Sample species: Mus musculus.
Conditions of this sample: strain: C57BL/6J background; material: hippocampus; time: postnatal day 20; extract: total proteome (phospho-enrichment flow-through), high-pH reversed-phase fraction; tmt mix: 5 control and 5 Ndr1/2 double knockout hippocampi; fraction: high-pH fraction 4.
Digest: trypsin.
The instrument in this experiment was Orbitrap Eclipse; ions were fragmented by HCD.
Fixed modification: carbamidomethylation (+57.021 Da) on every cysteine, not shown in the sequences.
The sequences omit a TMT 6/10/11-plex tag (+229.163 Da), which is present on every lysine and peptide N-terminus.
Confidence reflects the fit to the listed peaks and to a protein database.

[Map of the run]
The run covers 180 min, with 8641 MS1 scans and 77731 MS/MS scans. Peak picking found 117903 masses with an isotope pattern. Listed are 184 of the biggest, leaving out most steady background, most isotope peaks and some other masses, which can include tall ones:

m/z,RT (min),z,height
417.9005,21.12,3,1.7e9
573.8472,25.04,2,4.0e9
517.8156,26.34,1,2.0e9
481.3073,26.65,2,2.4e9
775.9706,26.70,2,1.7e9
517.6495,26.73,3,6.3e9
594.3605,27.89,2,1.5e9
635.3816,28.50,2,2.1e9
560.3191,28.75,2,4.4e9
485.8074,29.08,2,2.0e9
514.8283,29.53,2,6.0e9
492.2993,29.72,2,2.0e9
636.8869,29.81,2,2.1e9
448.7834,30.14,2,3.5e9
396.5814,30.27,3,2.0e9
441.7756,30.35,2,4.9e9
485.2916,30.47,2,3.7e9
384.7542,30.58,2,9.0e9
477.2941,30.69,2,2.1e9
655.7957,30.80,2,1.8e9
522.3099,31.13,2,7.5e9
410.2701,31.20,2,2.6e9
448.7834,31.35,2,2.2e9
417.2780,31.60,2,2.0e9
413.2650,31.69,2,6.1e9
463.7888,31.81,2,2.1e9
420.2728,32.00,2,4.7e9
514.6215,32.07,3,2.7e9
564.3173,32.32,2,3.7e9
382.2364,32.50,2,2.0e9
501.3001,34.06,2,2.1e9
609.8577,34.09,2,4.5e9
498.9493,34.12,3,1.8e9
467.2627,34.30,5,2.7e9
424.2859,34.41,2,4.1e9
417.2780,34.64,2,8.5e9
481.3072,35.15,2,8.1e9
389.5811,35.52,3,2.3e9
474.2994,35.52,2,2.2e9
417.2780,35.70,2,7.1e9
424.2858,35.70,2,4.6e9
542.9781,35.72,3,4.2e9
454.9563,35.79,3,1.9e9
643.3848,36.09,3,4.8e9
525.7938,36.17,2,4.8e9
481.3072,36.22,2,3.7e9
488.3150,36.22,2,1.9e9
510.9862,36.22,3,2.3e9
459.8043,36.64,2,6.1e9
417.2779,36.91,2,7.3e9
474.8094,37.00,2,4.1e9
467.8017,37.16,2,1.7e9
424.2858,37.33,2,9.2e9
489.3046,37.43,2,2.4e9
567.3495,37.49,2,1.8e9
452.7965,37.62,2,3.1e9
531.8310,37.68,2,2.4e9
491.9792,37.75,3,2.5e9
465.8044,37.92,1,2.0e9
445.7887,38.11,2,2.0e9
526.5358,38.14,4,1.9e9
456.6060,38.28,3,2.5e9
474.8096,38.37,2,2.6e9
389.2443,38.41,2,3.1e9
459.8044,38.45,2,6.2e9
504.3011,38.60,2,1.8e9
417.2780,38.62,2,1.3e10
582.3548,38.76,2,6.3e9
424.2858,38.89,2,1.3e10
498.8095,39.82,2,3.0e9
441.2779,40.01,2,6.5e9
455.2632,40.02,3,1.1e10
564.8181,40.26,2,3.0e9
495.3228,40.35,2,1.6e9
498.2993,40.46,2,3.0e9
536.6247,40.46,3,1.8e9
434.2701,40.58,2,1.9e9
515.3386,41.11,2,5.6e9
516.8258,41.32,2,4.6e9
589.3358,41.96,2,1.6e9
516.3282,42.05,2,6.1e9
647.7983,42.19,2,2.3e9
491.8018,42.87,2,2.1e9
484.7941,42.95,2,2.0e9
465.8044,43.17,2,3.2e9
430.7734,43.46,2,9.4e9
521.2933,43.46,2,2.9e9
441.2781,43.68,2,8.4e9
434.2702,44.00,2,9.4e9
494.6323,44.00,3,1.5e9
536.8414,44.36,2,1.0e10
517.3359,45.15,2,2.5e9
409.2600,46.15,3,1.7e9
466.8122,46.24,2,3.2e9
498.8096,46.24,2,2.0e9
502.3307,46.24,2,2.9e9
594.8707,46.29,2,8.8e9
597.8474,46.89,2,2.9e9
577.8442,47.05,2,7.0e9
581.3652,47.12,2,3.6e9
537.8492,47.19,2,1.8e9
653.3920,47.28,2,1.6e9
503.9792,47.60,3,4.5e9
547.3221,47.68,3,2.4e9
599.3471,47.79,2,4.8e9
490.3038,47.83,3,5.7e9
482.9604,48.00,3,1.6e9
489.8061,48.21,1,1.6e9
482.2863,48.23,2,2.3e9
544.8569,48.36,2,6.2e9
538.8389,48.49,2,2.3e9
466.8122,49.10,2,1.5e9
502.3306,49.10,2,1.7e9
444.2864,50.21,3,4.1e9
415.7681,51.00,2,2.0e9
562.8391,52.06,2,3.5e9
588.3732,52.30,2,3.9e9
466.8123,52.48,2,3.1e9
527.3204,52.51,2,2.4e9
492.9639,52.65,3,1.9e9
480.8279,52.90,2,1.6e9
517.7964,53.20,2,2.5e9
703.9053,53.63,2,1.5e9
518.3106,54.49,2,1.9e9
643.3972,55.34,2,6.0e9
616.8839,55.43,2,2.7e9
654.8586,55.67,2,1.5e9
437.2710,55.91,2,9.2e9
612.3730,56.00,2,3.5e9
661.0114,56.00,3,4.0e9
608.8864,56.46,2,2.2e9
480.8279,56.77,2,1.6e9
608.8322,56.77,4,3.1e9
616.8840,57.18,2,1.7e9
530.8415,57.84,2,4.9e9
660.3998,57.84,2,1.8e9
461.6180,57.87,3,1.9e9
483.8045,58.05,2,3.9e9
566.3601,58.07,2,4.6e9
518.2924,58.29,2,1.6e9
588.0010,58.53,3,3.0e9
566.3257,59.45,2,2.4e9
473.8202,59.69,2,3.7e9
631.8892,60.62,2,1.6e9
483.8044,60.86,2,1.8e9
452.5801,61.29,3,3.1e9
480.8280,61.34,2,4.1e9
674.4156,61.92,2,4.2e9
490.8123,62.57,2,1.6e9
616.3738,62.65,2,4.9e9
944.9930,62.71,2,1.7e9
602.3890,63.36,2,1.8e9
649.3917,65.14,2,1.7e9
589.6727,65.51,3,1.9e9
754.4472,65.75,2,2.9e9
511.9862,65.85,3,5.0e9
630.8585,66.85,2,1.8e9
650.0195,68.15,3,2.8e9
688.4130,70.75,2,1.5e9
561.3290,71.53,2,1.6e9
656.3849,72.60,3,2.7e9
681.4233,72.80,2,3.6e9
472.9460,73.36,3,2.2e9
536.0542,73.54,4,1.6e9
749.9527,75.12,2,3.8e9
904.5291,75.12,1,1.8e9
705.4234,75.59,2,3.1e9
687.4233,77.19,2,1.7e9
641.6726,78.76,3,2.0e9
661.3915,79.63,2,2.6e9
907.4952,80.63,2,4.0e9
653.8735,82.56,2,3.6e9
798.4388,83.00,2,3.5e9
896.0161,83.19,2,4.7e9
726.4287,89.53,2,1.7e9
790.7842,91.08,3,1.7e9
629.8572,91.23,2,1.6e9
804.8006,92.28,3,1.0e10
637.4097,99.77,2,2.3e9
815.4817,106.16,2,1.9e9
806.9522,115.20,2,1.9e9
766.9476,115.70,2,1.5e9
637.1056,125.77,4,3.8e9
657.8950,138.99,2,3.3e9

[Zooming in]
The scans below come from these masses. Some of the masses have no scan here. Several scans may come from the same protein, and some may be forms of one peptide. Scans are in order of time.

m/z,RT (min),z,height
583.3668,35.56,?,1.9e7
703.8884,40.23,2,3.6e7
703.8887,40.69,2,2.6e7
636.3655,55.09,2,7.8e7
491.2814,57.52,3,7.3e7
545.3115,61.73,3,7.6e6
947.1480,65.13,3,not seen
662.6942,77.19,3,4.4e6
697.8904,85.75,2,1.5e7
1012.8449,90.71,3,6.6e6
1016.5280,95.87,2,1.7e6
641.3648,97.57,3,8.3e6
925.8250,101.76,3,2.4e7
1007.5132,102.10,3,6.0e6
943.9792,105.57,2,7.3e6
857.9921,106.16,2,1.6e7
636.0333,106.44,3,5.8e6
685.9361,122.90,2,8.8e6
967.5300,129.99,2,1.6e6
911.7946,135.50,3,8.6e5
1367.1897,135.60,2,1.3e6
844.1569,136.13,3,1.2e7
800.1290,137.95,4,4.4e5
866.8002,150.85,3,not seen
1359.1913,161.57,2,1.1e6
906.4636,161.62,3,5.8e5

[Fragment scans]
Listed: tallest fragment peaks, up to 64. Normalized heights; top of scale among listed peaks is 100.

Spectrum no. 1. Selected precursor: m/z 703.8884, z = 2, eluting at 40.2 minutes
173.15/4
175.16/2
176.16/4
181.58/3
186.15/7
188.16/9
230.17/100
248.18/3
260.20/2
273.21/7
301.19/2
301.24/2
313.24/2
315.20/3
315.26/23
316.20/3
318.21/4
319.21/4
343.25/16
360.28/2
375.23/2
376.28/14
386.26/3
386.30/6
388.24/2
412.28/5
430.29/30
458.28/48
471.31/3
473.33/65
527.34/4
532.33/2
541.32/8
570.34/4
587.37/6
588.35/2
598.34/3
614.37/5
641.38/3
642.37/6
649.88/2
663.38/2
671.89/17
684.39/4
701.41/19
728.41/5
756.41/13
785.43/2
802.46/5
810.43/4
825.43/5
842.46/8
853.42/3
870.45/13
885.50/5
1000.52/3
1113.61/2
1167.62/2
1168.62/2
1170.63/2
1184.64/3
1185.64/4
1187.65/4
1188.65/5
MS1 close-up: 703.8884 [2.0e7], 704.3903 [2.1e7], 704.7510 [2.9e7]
Call: LDM(+15.99)TNNPK
Conf.: confident, 99%
Annotated peaks: 230.17 whole tag | 315.26 a1 | 343.25 b1 | 376.28 y1 | 430.29 a2 | 458.28 b2 | 473.33 y2 | 541.32 b3-CH4SO | 570.34 y3-NH3 | 587.37 y3 | 642.37 b4-CH4SO | 671.89 precursor-CH4SO(2+) | 684.39 y4-NH3 | 701.41 y4 | 756.41 b5-CH4SO | 785.43 y5-NH3 | 802.46 y5 | 870.45 b6-CH4SO | 885.50 y6-CH4SO | 1000.52 y7-CH4SO

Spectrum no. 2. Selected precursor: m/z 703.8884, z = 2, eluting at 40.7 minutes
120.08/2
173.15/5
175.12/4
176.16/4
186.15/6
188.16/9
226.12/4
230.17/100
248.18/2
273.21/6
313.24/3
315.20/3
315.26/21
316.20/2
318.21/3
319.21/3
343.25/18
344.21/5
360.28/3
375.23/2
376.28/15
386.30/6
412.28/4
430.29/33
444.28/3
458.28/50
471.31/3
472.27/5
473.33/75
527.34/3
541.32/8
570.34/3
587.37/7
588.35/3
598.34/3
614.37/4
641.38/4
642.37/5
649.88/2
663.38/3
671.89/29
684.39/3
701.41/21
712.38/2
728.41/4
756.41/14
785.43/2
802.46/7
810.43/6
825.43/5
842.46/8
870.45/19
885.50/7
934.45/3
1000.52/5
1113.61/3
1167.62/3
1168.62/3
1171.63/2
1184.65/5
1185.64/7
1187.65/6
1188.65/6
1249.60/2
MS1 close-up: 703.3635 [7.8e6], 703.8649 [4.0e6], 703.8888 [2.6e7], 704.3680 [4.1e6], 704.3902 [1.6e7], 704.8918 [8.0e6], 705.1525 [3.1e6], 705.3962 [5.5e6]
The same precursor as scan 1. Shared peaks include scan 1's b1, b2, y1, y2, y3, y4 and y5.
Call: LDM(+15.99)TNNPK
Conf.: confident, 99%
Annotated peaks: 230.17 whole tag | 315.26 a1 | 343.25 b1 | 376.28 y1 | 430.29 a2 | 458.28 b2 | 473.33 y2 | 541.32 b3-CH4SO | 570.34 y3-NH3 | 587.37 y3 | 642.37 b4-CH4SO | 671.89 precursor-CH4SO(2+) | 684.39 y4-NH3 | 701.41 y4 | 756.41 b5-CH4SO | 785.43 y5-NH3 | 802.46 y5 | 870.45 b6-CH4SO | 885.50 y6-CH4SO | 934.45 b6 | 1000.52 y7-CH4SO

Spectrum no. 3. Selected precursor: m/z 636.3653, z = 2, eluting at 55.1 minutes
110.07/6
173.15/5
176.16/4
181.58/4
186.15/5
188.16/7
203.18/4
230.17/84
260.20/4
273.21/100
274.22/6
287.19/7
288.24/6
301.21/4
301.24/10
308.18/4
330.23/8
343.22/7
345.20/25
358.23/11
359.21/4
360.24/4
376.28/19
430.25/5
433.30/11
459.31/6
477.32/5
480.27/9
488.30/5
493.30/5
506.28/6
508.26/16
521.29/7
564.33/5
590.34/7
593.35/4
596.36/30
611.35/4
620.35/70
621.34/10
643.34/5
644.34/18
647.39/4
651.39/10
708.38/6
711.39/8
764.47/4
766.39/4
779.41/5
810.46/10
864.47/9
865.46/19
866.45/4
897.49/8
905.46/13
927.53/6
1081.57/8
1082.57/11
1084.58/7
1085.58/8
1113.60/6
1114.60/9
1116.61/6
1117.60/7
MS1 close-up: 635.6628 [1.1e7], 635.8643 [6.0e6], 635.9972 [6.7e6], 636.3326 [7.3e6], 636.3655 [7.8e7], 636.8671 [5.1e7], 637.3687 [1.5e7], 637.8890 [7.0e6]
Call: DYLSSTK
Conf.: confident, 99%
Annotated peaks: 230.17 whole tag | 345.20 b1 | 376.28 y1 | 459.31 y2-H2O | 477.32 y2 | 480.27 a2 | 508.26 b2 | 593.35 a3 | 621.34 b3 | 651.39 y4 | 708.38 b4 | 764.47 y5 | 927.53 y6

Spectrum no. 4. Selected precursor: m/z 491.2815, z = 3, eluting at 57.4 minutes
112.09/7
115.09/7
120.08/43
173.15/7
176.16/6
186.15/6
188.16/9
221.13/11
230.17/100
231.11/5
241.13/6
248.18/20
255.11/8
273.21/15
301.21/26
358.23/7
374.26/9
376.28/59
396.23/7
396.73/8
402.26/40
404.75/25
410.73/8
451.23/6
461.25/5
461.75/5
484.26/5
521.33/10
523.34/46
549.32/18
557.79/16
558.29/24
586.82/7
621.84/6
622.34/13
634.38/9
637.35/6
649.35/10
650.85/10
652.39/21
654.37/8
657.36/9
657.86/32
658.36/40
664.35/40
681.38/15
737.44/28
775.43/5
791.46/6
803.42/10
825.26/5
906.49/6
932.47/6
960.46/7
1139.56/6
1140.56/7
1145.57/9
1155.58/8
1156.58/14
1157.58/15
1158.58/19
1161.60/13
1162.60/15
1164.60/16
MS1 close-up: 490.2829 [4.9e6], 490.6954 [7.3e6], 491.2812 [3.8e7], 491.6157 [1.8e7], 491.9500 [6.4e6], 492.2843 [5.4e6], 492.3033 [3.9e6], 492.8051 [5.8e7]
Call: ATFDREFK
Conf.: confident, 99%
Annotated peaks: 112.09 imm R-NH3 | 120.08 imm F | 230.17 whole tag | 273.21 a1 | 301.21 b1 | 374.26 a2 | 376.28 y1 | 396.23 y4-NH3(2+) | 402.26 b2 | 404.75 y4(2+) | 410.73 b5(2+) | 521.33 a3 | 523.34 y2 | 549.32 b3 | 634.38 y3-H2O | 652.39 y3 | 664.35 b4 | 791.46 y4-NH3 | 803.42 b5-NH3 | 906.49 y5-NH3 | 932.47 b6-NH3

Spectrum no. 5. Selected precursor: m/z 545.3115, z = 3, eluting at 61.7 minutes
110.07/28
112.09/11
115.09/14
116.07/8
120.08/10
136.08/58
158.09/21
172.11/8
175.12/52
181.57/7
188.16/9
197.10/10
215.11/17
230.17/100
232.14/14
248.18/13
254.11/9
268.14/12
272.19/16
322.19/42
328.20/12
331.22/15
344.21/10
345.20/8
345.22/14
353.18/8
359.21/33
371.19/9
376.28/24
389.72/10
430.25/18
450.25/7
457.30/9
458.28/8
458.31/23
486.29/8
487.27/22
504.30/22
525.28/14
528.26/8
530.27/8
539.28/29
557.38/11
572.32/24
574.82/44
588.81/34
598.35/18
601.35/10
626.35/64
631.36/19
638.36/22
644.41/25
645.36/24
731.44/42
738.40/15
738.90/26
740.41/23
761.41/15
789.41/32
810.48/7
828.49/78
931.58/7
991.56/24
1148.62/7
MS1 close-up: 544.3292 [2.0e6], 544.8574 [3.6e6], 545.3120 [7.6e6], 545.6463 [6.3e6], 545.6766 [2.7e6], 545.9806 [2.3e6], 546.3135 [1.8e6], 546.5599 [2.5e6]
Call: EAGRYPSSVLLGR
Conf.: confident, 99%
Annotated peaks: 112.09 imm R-NH3 | 136.08 imm Y | 158.09 y1-NH3 | 175.12 y1 | 215.11 y2-NH3 | 230.17 whole tag | 232.14 y2 | 322.19 b4(2+) | 328.20 y3-NH3 | 331.22 a1 | 345.22 y3 | 359.21 b1 | 371.19 int. PSSV | 430.25 b2 | 458.31 y4 | 487.27 b3 | 530.27 b8-H2O(2+) | 539.28 b8(2+) | 557.38 y5 | 588.81 b9(2+) | 626.35 b4-NH3 | 638.36 y12(2+) | 644.41 y6 | 645.36 b10(2+) | 731.44 y7 | 789.41 b5-NH3 | 810.48 y8-H2O | 828.49 y8 | 991.56 y9

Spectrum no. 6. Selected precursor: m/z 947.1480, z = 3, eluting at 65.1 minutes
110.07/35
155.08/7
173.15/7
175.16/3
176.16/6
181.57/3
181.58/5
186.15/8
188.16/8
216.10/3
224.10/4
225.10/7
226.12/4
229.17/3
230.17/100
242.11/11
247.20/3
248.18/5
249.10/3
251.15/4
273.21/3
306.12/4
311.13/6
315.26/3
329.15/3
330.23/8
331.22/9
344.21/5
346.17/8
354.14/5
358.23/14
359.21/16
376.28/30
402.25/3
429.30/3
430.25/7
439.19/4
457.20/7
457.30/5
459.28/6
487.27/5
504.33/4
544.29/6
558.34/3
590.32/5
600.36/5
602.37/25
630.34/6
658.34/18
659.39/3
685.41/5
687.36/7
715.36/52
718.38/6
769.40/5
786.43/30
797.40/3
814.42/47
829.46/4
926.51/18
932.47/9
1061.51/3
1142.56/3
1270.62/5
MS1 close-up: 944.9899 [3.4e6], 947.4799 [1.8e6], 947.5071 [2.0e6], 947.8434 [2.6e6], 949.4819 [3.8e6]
Call: EAGGNGVPGSSQLHSELPGSM(+15.99)PEK
Conf.: probable, 90%
Annotated peaks: 110.07 imm H | 155.08 int. PG | 216.10 int. SQ | 224.10 int. PGS-H2O | 225.10 int. HS | 230.17 whole tag | 242.11 int. PGS | 251.15 int. LH | 329.15 int. PGSS | 331.22 a1 | 354.14 int. HSE | 359.21 b1 | 376.28 y1 | 402.25 a2 | 430.25 b2 | 457.20 int. PGSSQ | 459.28 a3 | 487.27 b3 | 544.29 b4 | 602.37 y3 | 630.34 a5 | 658.34 b5 | 685.41 y4-CH4SO | 687.36 a6 | 715.36 b6 | 786.43 a7 | 797.40 b7-NH3 | 814.42 b7 | 829.46 y6-CH4SO | 926.51 y7-CH4SO | 1142.56 b11 | 1270.62 b12

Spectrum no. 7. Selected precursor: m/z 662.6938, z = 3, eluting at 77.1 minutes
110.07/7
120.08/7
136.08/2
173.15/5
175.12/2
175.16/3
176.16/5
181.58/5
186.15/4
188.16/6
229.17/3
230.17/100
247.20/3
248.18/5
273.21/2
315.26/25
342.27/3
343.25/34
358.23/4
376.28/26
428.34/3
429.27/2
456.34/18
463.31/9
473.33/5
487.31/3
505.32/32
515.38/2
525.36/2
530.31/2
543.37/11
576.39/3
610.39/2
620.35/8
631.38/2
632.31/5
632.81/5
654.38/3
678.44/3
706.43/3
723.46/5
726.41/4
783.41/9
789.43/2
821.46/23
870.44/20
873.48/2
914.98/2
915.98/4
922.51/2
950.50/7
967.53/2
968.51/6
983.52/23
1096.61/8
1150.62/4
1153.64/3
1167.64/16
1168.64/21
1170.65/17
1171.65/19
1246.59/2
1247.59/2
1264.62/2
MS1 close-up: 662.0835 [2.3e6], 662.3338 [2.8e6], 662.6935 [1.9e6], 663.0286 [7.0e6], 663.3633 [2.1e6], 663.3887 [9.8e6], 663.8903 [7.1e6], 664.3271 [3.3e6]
Call: QATGRFEEDFISK
Conf.: confident, 99%
Annotated peaks: 120.08 imm F | 230.17 whole tag | 358.23 b1 | 376.28 y1 | 429.27 b2 | 463.31 y2 | 530.31 b3 | 576.39 y3 | 632.31 b9(2+) | 632.81 b9(2+) isotope | 706.43 y4-NH3 | 723.46 y4 | 726.41 b5-NH3 | 821.46 y5-NH3 | 873.48 b6-NH3 | 950.50 y6-NH3 | 967.53 y6 | 1246.59 b9-NH3 | 1247.59 b9-NH3 isotope
Likely co-fragmented peptide: ILSYDEK, charge 2, m/z 663.39; its peaks: 456.34 b2 | 505.32 y2 | 543.37 b3 | 620.35 y3 | 783.41 y4 | 870.44 y5 | 983.52 y6

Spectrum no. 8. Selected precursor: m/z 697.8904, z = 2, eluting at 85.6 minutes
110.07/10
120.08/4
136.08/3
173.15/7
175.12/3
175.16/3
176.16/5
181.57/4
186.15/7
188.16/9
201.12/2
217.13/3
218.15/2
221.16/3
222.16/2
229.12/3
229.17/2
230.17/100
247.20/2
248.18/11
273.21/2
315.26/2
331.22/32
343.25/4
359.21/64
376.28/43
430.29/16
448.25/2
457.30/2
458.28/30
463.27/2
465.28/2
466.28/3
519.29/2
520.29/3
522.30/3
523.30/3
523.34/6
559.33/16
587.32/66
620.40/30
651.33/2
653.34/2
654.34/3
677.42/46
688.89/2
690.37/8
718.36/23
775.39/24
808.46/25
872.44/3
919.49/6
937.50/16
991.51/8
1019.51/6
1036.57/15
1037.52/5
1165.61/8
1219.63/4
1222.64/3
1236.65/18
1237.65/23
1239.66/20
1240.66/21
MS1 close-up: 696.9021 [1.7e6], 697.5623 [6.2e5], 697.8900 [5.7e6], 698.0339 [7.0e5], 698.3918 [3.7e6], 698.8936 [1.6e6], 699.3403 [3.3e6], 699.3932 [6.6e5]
Call: EVEMGPFK
Conf.: confident, 99%
Annotated peaks: 120.08 imm F | 201.12 int. VE-CO | 229.12 int. VE | 230.17 whole tag | 331.22 a1 | 359.21 b1 | 376.28 y1 | 430.29 a2 | 458.28 b2 | 523.34 y2 | 559.33 a3 | 587.32 b3 | 620.40 y3 | 677.42 y4 | 688.89 precursor-H2O(2+) | 690.37 a4 | 718.36 b4 | 775.39 b5 | 808.46 y5 | 872.44 b6 | 919.49 y6-H2O | 937.50 y6 | 991.51 a7 | 1019.51 b7 | 1036.57 y7

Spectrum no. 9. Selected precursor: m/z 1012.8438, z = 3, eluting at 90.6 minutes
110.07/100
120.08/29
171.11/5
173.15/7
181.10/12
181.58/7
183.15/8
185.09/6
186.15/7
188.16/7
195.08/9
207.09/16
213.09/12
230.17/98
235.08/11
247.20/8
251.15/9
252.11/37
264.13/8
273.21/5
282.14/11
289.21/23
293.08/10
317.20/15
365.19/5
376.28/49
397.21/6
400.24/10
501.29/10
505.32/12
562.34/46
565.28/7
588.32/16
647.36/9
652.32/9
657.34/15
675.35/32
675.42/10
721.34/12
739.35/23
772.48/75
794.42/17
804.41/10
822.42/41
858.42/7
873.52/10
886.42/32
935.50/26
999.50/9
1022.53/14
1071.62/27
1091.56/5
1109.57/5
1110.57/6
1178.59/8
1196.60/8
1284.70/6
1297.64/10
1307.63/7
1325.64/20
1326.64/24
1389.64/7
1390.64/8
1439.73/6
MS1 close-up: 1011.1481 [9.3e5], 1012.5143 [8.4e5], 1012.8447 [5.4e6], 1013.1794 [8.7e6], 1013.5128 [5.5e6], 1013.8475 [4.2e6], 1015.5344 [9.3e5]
Call: SM(+15.99)TSSFLSSSEIHNPDPTTPLGEK
Conf.: confident, 99%
Annotated peaks: 110.07 imm H | 120.08 imm F | 171.11 int. LG | 185.09 int. PD-CO | 213.09 int. PD | 230.17 whole tag | 251.15 int. IH | 252.11 int. HN | 289.21 a1 | 317.20 b1 | 365.19 int. IHN | 376.28 y1 | 397.21 int. PTTP | 400.24 b2-CH4SO | 501.29 b3-CH4SO | 505.32 y2 | 562.34 y3 | 565.28 b3 | 588.32 b4-CH4SO | 652.32 b4 | 675.35 b5-CH4SO | 675.42 y4 | 721.34 b5-H2O | 739.35 b5 | 772.48 y5 | 822.42 b6-CH4SO | 858.42 a6 | 873.52 y6 | 886.42 b6 | 935.50 b7-CH4SO | 999.50 b7 | 1022.53 b8-CH4SO | 1071.62 y8 | 1109.57 b9-CH4SO | 1110.57 b9-CH4SO isotope | 1196.60 b10-CH4SO | 1325.64 b11-CH4SO | 1326.64 b11-CH4SO isotope | 1389.64 b11 | 1390.64 b11 isotope

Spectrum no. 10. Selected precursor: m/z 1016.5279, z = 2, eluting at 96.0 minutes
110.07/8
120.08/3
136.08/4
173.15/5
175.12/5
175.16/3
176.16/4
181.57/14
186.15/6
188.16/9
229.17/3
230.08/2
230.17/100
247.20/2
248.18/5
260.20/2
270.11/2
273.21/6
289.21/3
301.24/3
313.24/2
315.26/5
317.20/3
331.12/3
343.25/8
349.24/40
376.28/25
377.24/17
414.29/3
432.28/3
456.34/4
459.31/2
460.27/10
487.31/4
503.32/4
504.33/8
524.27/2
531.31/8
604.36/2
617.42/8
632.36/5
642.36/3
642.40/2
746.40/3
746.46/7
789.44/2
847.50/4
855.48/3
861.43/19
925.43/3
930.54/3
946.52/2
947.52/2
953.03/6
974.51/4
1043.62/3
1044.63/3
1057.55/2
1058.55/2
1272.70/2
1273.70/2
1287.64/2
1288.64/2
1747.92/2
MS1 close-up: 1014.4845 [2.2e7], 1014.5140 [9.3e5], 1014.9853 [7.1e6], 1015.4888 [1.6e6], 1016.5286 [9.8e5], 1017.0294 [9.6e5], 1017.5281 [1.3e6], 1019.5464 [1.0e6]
Call: FM(+15.99)ATNDLM(+15.99)TELQK
Conf.: confident, 99%
Annotated peaks: 120.08 imm F | 230.17 whole tag | 331.12 int. TND | 349.24 a1 | 376.28 y1 | 377.24 b1 | 460.27 b2-CH4SO | 487.31 y2-NH3 | 504.33 y2 | 524.27 b2 | 531.31 b3-CH4SO | 617.42 y3 | 632.36 b4-CH4SO | 746.40 b5-CH4SO | 746.46 y4 | 847.50 y5 | 861.43 b6-CH4SO | 925.43 b6 | 930.54 y6-CH4SO | 974.51 b7-CH4SO | 1043.62 y7-CH4SO | 1044.63 y7-CH4SO isotope | 1272.70 y9-CH4SO | 1273.70 y9-CH4SO isotope

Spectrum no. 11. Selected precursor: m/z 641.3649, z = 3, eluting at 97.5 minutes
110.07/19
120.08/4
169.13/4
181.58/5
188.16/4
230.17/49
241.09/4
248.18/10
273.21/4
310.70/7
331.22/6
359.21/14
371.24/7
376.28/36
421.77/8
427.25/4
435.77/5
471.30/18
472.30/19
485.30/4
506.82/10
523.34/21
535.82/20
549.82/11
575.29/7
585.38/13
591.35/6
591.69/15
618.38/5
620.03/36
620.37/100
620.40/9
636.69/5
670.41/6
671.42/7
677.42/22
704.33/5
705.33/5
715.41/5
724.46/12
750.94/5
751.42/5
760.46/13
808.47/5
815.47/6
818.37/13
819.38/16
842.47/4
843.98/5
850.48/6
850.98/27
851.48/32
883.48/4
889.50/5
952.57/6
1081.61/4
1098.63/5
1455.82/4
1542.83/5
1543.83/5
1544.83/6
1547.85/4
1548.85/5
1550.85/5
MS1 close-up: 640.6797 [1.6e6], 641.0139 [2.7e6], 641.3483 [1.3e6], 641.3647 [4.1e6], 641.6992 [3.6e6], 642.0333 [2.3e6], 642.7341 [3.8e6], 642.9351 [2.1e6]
Relative to scan 8, the neutral mass is about 527.31 Da heavier. Recurring here: scan 8's b1, y1, y2, y3 and y4.
Call: ELIREVEM(+15.99)GPFK
Conf.: confident, 99%
Annotated peaks: 120.08 imm F | 230.17 whole tag | 310.70 y3(2+) | 331.22 a1 | 359.21 b1 | 371.24 b4(2+) | 376.28 y1 | 427.25 b5-NH3(2+) | 435.77 b5(2+) | 472.30 b2 | 485.30 b6(2+) | 523.34 y2 | 549.82 b7(2+) | 585.38 b3 | 620.03 precursor-CH4SO(3+) | 620.40 y3 | 677.42 y4 | 724.46 b4-NH3 | 760.46 y5-CH4SO | 889.50 y6-CH4SO | 952.57 b6-NH3 | 1081.61 b7-NH3 | 1098.63 b7

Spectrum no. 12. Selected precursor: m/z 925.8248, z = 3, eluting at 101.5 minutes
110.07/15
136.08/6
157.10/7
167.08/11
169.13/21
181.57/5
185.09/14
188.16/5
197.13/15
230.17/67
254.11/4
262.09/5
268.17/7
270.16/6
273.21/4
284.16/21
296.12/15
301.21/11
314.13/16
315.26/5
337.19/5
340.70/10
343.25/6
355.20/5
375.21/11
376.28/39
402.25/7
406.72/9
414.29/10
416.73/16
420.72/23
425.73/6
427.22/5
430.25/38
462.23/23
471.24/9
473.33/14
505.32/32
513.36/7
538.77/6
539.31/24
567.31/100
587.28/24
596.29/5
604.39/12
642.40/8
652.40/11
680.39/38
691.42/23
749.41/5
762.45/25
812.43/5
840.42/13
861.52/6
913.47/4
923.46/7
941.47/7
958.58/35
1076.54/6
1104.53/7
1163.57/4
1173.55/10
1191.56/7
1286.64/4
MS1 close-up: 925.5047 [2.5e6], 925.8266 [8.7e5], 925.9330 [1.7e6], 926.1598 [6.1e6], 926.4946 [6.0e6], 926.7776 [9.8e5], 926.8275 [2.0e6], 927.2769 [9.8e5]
Call: AEHICTYSLSPSELPVASVEK
Conf.: confident, 99%
Annotated peaks: 110.07 imm H | 136.08 imm Y | 157.10 int. SP-CO | 167.08 int. SP-H2O | 169.13 int. PV-CO | 185.09 int. SP | 197.13 int. PV | 230.17 whole tag | 262.09 int. CT | 268.17 int. PVA | 273.21 a1 | 284.16 b3(2+) | 296.12 int. PSE-H2O | 301.21 b1 | 314.13 int. PSE | 340.70 b4(2+) | 355.20 int. PVAS | 376.28 y1 | 402.25 a2 | 420.72 b5(2+) | 427.22 int. PSEL | 430.25 b2 | 462.23 b6-H2O(2+) | 471.24 b6(2+) | 505.32 y2 | 539.31 a3 | 567.31 b3 | 587.28 b8-H2O(2+) | 596.29 b8(2+) | 604.39 y3 | 652.40 a4 | 680.39 b4 | 691.42 y4 | 762.45 y5 | 812.43 a5 | 840.42 b5 | 861.52 y6 | 913.47 a6 | 923.46 b6-H2O | 941.47 b6 | 958.58 y7 | 1076.54 a7 | 1104.53 b7 | 1163.57 a8 | 1173.55 b8-H2O | 1191.56 b8 | 1286.64 b9-H2O

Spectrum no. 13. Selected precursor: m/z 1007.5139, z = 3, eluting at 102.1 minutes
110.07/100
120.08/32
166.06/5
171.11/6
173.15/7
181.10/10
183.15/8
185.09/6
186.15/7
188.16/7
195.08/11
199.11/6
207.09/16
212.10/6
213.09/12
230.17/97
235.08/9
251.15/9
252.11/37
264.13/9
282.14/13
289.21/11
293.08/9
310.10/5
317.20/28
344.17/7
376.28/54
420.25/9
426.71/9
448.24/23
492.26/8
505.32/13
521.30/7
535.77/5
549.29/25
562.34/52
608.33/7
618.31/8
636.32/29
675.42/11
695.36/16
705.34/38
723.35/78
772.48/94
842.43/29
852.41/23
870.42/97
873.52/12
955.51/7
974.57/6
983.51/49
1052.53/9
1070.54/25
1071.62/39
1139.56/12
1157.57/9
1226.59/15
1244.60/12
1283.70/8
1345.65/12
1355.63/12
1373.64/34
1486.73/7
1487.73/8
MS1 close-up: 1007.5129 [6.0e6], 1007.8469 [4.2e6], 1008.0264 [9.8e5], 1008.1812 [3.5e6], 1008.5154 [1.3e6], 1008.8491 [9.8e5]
Compared with scan 9, the neutral mass is about 15.99 Da lighter. Shared peaks include scan 9's b1, y1, y2, y3, y4, y5, y6 and y8. Shifted by that mass: that scan's b3 to 549.29, b4 to 636.32, b5 to 723.35, b6 to 870.42, b7 to 983.51.
Call: SMTSSFLSSSEIHNPDPTTPLGEK
Conf.: confident, 99%
Annotated peaks: 110.07 imm H | 120.08 imm F | 171.11 int. LG | 181.10 int. PT-H2O | 185.09 int. PD-CO | 199.11 int. PT | 212.10 int. NP | 213.09 int. PD | 230.17 whole tag | 251.15 int. IH | 252.11 int. HN | 289.21 a1 | 317.20 b1 | 376.28 y1 | 420.25 a2 | 448.24 b2 | 505.32 y2 | 521.30 a3 | 549.29 b3 | 562.34 y3 | 608.33 a4 | 618.31 b4-H2O | 636.32 b4 | 675.42 y4 | 695.36 a5 | 705.34 b5-H2O | 723.35 b5 | 772.48 y5 | 842.43 a6 | 852.41 b6-H2O | 870.42 b6 | 873.52 y6 | 955.51 a7 | 974.57 y7 | 983.51 b7 | 1052.53 b8-H2O | 1070.54 b8 | 1071.62 y8 | 1139.56 b9-H2O | 1157.57 b9 | 1226.59 b10-H2O | 1244.60 b10 | 1283.70 y10 | 1345.65 a11 | 1355.63 b11-H2O | 1373.64 b11 | 1486.73 b12 | 1487.73 b12 isotope

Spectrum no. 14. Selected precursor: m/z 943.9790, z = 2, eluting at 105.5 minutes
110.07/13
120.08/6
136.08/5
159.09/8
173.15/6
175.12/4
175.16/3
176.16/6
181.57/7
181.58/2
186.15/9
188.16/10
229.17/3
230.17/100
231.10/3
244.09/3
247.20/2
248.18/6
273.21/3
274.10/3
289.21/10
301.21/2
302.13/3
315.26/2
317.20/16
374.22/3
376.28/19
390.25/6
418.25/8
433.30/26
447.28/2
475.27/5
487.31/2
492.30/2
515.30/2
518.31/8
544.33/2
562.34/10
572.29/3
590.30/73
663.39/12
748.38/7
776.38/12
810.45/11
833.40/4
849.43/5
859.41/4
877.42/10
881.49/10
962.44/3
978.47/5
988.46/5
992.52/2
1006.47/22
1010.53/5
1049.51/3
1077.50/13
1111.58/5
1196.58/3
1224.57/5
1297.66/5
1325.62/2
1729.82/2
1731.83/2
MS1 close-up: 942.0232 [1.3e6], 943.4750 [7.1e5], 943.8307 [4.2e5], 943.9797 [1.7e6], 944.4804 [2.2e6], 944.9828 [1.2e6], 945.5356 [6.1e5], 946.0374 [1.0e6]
Call: STGDWTEAFTEGK
Conf.: confident, 99%
Annotated peaks: 120.08 imm F | 159.09 imm W | 230.17 whole tag | 231.10 int. TE | 274.10 int. TGD | 289.21 a1 | 302.13 int. TEA | 317.20 b1 | 376.28 y1 | 390.25 a2 | 418.25 b2 | 433.30 y2 | 447.28 a3 | 475.27 b3 | 544.33 y3-H2O | 562.34 y3 | 572.29 b4-H2O | 590.30 b4 | 663.39 y4 | 748.38 a5 | 776.38 b5 | 810.45 y5 | 849.43 a6 | 859.41 b6-H2O | 877.42 b6 | 881.49 y6 | 978.47 a7 | 988.46 b7-H2O | 992.52 y7-H2O | 1006.47 b7 | 1010.53 y7 | 1049.51 a8 | 1077.50 b8 | 1111.58 y8 | 1196.58 a9 | 1224.57 b9 | 1297.66 y9 | 1325.62 b10

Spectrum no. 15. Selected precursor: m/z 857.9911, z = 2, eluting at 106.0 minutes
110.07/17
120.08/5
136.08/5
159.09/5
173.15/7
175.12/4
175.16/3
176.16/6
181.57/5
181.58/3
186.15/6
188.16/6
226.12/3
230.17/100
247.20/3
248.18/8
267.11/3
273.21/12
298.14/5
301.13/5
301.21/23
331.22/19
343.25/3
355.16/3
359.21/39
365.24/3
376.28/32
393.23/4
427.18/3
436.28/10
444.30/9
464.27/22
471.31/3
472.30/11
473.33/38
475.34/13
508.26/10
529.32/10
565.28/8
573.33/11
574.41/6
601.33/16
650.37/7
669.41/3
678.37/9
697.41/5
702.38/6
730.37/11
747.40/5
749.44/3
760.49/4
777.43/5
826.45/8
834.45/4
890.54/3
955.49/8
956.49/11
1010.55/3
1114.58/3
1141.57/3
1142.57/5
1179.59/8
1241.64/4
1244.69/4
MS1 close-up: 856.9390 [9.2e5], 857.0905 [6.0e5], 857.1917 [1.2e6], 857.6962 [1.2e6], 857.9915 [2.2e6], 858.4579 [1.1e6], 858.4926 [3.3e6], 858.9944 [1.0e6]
Call: EIGPAEEWVVK
Conf.: confident, 99%
Annotated peaks: 159.09 imm W | 226.12 int. GPA | 230.17 whole tag | 298.14 int. PAE | 331.22 a1 | 355.16 int. GPAE | 359.21 b1 | 376.28 y1 | 427.18 int. PAEE | 444.30 a2 | 472.30 b2 | 475.34 y2 | 529.32 b3 | 574.41 y3 | 669.41 a5 | 697.41 b5 | 760.49 y4 | 826.45 b6 | 955.49 b7 | 1141.57 b8

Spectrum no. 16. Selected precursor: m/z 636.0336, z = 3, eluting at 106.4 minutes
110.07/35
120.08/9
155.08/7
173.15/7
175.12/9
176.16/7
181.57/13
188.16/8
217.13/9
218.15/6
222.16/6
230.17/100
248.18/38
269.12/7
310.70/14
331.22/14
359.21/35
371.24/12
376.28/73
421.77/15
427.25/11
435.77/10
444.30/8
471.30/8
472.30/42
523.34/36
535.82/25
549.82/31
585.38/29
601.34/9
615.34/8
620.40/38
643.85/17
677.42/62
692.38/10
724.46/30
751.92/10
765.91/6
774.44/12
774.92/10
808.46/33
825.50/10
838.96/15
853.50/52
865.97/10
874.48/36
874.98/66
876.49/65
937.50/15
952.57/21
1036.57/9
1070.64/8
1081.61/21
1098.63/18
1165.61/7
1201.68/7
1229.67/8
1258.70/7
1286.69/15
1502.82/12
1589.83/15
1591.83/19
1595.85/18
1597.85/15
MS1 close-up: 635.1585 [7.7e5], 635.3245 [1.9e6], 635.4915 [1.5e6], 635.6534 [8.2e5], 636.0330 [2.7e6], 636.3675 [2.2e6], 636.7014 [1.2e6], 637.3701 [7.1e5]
Compared with scan 11, this peptide measures about 15.99 Da lighter. Shared peaks include that scan's b5(2+), b7, b7(2+), y1, y2, y3, y3(2+) and y4.
Call: ELIREVEMGPFK
Conf.: confident, 99%
Annotated peaks: 120.08 imm F | 155.08 int. GP | 230.17 whole tag | 310.70 y3(2+) | 331.22 a1 | 359.21 b1 | 371.24 b4(2+) | 376.28 y1 | 427.25 b5-NH3(2+) | 435.77 b5(2+) | 444.30 a2 | 472.30 b2 | 523.34 y2 | 549.82 b7(2+) | 585.38 b3 | 615.34 b8(2+) | 620.40 y3 | 643.85 b9(2+) | 677.42 y4 | 692.38 b10(2+) | 724.46 b4-NH3 | 765.91 b11(2+) | 774.44 y11(2+) | 808.46 y5 | 853.50 b5-NH3 | 937.50 y6 | 952.57 b6-NH3 | 1036.57 y7 | 1070.64 a7 | 1081.61 b7-NH3 | 1098.63 b7 | 1165.61 y8 | 1201.68 a8 | 1229.67 b8 | 1258.70 a9 | 1286.69 b9

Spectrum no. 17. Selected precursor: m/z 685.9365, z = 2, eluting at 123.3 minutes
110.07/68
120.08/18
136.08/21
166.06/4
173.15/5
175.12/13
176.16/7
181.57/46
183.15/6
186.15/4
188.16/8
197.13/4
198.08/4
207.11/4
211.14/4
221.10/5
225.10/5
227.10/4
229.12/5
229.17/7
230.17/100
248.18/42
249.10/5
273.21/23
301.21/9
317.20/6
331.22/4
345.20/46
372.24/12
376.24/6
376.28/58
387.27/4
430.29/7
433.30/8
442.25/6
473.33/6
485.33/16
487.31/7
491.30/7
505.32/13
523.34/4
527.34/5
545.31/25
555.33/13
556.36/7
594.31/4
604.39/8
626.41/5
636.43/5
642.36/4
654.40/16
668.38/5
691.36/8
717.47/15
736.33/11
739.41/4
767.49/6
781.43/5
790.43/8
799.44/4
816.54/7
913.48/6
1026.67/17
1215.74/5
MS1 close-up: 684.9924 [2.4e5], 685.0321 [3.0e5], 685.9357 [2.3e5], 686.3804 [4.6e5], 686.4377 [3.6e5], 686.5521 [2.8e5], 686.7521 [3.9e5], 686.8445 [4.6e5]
Call: DPLVLLDK
Conf.: confident, 99%
Annotated peaks: 230.17 whole tag | 317.20 a1 | 345.20 b1 | 376.28 y1 | 442.25 b2 | 491.30 y2 | 527.34 a3 | 555.33 b3 | 604.39 y3 | 626.41 a4 | 654.40 b4 | 717.47 y4 | 767.49 b5 | 816.54 y5 | 1026.67 y7

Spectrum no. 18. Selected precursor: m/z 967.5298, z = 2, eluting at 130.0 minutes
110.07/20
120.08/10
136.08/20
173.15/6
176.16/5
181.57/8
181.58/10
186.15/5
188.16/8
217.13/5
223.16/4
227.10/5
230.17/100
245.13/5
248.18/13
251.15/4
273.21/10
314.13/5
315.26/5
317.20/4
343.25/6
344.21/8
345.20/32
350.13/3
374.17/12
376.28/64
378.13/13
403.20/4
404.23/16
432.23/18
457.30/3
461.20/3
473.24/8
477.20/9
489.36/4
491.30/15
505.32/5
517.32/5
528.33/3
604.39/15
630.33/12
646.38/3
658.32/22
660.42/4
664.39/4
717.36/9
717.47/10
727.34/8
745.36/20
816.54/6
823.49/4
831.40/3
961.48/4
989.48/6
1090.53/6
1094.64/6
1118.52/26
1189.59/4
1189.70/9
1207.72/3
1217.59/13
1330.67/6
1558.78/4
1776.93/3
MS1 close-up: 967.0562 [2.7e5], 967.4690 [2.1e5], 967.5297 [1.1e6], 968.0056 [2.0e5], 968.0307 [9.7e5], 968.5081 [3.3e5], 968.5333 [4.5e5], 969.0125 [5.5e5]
Call: DSPESPFEVIIDK
Conf.: confident, 99%
Annotated peaks: 120.08 imm F | 217.13 int. PF-CO | 227.10 int. PE | 230.17 whole tag | 245.13 int. PF | 314.13 int. SPE | 317.20 a1 | 345.20 b1 | 374.17 int. PFE | 376.28 y1 | 404.23 a2 | 432.23 b2 | 461.20 int. ESPF | 473.24 int. PFEV | 491.30 y2 | 604.39 y3 | 630.33 a4 | 658.32 b4 | 717.36 a5 | 717.47 y4 | 727.34 b5-H2O | 745.36 b5 | 816.54 y5 | 961.48 a7 | 989.48 b7 | 1090.53 a8 | 1118.52 b8 | 1189.59 a9 | 1189.70 y8 | 1217.59 b9 | 1330.67 b10 | 1558.78 b12

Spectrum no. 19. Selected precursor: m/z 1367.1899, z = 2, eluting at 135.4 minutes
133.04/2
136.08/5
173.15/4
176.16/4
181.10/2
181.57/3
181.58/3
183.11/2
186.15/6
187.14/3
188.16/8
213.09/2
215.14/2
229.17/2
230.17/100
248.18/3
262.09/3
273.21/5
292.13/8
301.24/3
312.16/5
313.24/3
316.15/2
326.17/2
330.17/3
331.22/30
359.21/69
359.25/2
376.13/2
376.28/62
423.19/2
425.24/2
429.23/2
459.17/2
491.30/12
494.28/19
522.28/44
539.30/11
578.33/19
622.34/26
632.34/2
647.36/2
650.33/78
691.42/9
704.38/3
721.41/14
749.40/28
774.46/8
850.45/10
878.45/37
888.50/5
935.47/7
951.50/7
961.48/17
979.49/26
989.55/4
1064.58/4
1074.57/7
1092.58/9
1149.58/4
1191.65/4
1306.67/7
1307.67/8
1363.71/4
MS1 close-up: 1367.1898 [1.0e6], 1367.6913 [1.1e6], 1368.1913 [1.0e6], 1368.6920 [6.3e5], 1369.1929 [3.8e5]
Call: EYQVETIVDTLCTNM(+15.99)LSDK
Conf.: confident, 99%
Annotated peaks: 133.04 imm C(cam) | 136.08 imm Y | 187.14 int. TI-CO | 215.14 int. TI | 230.17 whole tag | 262.09 int. CT | 292.13 int. YQ | 312.16 int. VET-H2O | 316.15 int. VDT | 330.17 int. VET | 331.22 a1 | 359.21 b1 | 359.25 y1-NH3 | 376.13 int. CTN | 376.28 y1 | 429.23 int. TIVD | 491.30 y2 | 494.28 a2 | 522.28 b2 | 578.33 y3 | 622.34 a3 | 650.33 b3 | 691.42 y4 | 721.41 a4 | 749.40 b4 | 774.46 y5-CH4SO | 850.45 a5 | 878.45 b5 | 888.50 y6-CH4SO | 935.47 y6-NH3 | 951.50 a6 | 961.48 b6-H2O | 979.49 b6 | 989.55 y7-CH4SO | 1064.58 a7 | 1074.57 b7-H2O | 1092.58 b7 | 1149.58 y8-CH4SO | 1191.65 b8 | 1306.67 b9 | 1307.67 b9 isotope | 1363.71 y10-CH4SO

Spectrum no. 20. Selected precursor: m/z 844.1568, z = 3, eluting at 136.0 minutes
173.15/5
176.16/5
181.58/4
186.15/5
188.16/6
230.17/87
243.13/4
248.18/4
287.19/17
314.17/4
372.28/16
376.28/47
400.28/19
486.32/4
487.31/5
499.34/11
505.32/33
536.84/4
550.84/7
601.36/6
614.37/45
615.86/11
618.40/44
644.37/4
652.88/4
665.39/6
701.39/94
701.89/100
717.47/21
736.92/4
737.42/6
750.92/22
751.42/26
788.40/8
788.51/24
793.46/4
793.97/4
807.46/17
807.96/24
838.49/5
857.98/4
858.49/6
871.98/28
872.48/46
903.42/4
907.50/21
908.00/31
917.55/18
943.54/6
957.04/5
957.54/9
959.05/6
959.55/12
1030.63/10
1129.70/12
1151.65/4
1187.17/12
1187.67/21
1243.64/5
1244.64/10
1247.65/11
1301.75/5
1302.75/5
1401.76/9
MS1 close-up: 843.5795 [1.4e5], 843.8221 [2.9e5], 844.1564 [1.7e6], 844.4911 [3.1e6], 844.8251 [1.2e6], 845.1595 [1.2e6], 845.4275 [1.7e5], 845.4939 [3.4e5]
Call: GIVDKEEGDVLEAVLEK
Conf.: confident, 99%
Annotated peaks: 230.17 whole tag | 243.13 int. LE | 287.19 b1 | 314.17 int. LEA | 372.28 a2 | 376.28 y1 | 400.28 b2 | 486.32 b5(2+) | 487.31 y2-H2O | 499.34 b3 | 505.32 y2 | 550.84 b6(2+) | 614.37 b4 | 618.40 y3 | 701.39 b9(2+) | 701.89 b9(2+) isotope | 717.47 y4 | 750.92 b10(2+) | 751.42 b10(2+) isotope | 788.51 y5 | 807.46 b11(2+) | 807.96 b11(2+) isotope | 838.49 precursor-NH3(3+) | 871.98 b12(2+) | 872.48 b12(2+) isotope | 907.50 b13(2+) | 908.00 b13(2+) isotope | 917.55 y6 | 957.04 b14(2+) | 957.54 b14(2+) isotope | 959.05 y13(2+) | 959.55 y13(2+) isotope | 1030.63 y7 | 1129.70 y8 | 1301.75 y10 | 1302.75 y10 isotope | 1401.76 b9

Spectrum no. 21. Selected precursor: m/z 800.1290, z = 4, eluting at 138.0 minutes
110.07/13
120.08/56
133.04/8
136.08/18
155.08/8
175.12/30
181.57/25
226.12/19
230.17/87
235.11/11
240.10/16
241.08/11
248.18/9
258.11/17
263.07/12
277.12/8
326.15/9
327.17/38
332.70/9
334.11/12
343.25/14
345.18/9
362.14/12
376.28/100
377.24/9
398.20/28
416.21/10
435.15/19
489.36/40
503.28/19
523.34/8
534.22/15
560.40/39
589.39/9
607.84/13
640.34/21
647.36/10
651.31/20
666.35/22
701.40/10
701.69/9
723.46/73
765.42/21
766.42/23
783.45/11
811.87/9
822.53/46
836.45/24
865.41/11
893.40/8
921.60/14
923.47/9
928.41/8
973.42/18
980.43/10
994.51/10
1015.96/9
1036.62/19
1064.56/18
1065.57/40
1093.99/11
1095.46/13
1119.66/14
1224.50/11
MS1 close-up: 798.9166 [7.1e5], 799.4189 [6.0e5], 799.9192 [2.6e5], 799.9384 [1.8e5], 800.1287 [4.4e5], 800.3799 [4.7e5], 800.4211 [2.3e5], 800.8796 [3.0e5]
Call: FCNVDDDELREYCIQAFESFVRR
Conf.: confident, 99%
Annotated peaks: 120.08 imm F | 133.04 imm C(cam) | 136.08 imm Y | 175.12 y1 | 230.17 whole tag | 332.70 y5(2+) | 377.24 b1 | 647.36 y5-NH3 | 651.31 b3 | 701.69 y16(3+) | 811.87 b11(2+) | 865.41 b5 | 893.40 b12(2+) | 923.47 y7-NH3 | 973.42 b13(2+) | 980.43 b6 | 994.51 y8-NH3 | 1093.99 b15(2+) | 1095.46 b7 | 1224.50 b8

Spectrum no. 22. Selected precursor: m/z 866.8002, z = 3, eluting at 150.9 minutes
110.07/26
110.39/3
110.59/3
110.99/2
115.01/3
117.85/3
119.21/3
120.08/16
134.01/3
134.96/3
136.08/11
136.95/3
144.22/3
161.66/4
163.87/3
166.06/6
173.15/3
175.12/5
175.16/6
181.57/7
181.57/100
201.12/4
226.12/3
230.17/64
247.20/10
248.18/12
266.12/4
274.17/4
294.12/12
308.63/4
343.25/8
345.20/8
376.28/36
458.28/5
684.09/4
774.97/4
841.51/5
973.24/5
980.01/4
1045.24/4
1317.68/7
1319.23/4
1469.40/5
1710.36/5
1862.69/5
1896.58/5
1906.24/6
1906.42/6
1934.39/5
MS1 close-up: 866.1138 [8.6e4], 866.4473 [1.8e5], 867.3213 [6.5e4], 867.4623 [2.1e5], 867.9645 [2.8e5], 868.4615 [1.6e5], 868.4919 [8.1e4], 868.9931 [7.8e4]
Call: not identified

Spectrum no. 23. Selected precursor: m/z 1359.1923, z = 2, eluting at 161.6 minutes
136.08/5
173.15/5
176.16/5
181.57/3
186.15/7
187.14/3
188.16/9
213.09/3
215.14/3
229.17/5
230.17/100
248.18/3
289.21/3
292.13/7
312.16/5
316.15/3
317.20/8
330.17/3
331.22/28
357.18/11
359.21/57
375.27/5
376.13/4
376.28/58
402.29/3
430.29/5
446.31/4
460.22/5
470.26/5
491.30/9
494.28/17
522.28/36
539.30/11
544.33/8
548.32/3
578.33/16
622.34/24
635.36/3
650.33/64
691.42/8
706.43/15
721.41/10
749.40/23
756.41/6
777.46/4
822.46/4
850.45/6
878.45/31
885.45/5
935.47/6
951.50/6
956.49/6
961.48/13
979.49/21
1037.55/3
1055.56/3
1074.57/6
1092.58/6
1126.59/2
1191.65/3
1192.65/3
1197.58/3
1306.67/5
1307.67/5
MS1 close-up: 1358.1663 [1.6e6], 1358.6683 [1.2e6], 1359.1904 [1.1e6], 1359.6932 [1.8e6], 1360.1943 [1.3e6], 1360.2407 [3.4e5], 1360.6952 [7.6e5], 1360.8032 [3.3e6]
Relative to scan 19, the neutral mass is about 16.00 Da lighter. Shared peaks include that scan's b6, b7, b8, b9, y1, y2, y3 and y4.
Call: EYQVETIVDTLCTNMLSDK
Conf.: confident, 99%
Annotated peaks: 136.08 imm Y | 187.14 int. TI-CO | 215.14 int. TI | 230.17 whole tag | 292.13 int. YQ | 312.16 int. VET-H2O | 316.15 int. VDT | 330.17 int. VET | 331.22 a1 | 357.18 int. QVE | 359.21 b1 | 376.13 int. CTN | 376.28 y1 | 460.22 int. TNML | 491.30 y2 | 494.28 a2 | 522.28 b2 | 578.33 y3 | 622.34 a3 | 650.33 b3 | 691.42 y4 | 721.41 a4 | 749.40 b4 | 822.46 y5 | 850.45 a5 | 878.45 b5 | 951.50 a6 | 961.48 b6-H2O | 979.49 b6 | 1037.55 y7 | 1074.57 b7-H2O | 1092.58 b7 | 1191.65 b8 | 1192.65 b8 isotope | 1197.58 y8 | 1306.67 b9 | 1307.67 b9 isotope

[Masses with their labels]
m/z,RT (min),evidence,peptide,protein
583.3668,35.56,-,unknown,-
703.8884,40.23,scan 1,LDM(+15.99)TNNPK,Rtn3
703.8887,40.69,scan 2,LDM(+15.99)TNNPK,Rtn3
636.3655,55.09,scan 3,DYLSSTK,Rtn3
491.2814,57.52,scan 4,ATFDREFK,Rtn3
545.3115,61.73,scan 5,EAGRYPSSVLLGR,Rtn3
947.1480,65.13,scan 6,EAGGNGVPGSSQLHSELPGSM(+15.99)PEK,Rtn3
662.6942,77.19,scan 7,QATGRFEEDFISK,Snx18
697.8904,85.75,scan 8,EVEMGPFK,Cand1 (or a close relative)
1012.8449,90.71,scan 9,SM(+15.99)TSSFLSSSEIHNPDPTTPLGEK,Rtn3
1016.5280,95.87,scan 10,FM(+15.99)ATNDLM(+15.99)TELQK,Cand1
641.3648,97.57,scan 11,ELIREVEM(+15.99)GPFK,Cand1
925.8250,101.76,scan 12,AEHICTYSLSPSELPVASVEK,Rtn3
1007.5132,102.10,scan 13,SMTSSFLSSSEIHNPDPTTPLGEK,Rtn3
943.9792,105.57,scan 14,STGDWTEAFTEGK,Rtn3
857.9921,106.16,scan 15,EIGPAEEWVVK,Rtn3
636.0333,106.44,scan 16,ELIREVEMGPFK,Cand1
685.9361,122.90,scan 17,DPLVLLDK,Rtn3
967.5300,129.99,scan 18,DSPESPFEVIIDK,Rtn3
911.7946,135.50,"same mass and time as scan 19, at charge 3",EYQVETIVDTLCTNM(+15.99)LSDK,Cand1
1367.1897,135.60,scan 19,EYQVETIVDTLCTNM(+15.99)LSDK,Cand1
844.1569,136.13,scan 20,GIVDKEEGDVLEAVLEK,Rtn3
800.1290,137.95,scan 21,FCNVDDDELREYCIQAFESFVRR,Cand1
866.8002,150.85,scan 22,unknown,-
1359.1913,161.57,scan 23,EYQVETIVDTLCTNMLSDK,Cand1
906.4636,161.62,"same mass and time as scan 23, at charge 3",EYQVETIVDTLCTNMLSDK,Cand1

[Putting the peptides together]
- Scans 1, 2, 3, 4, 5, 6, 9, 12, 13, 14, 15, 17, 18 and 20: 12 peptides of Reticulon-3 (Rtn3, Q9ES97). These scans cover residues 82-105, 120-127, 172-182, 208-249, 288-300, 387-399, 403-433, 550-557 and 612-628 of its 964 residues.
- Scans 8, 10, 11, 16, 19, 21 and 23: 5 peptides of Cullin-associated NEDD8-dissociated protein 1 (Cand1, Q6ZQ38). These scans cover residues 24-36, 81-99, 263-285 and 1061-1072 of its 1230 residues. 1 of the peptides could also come from a close relative.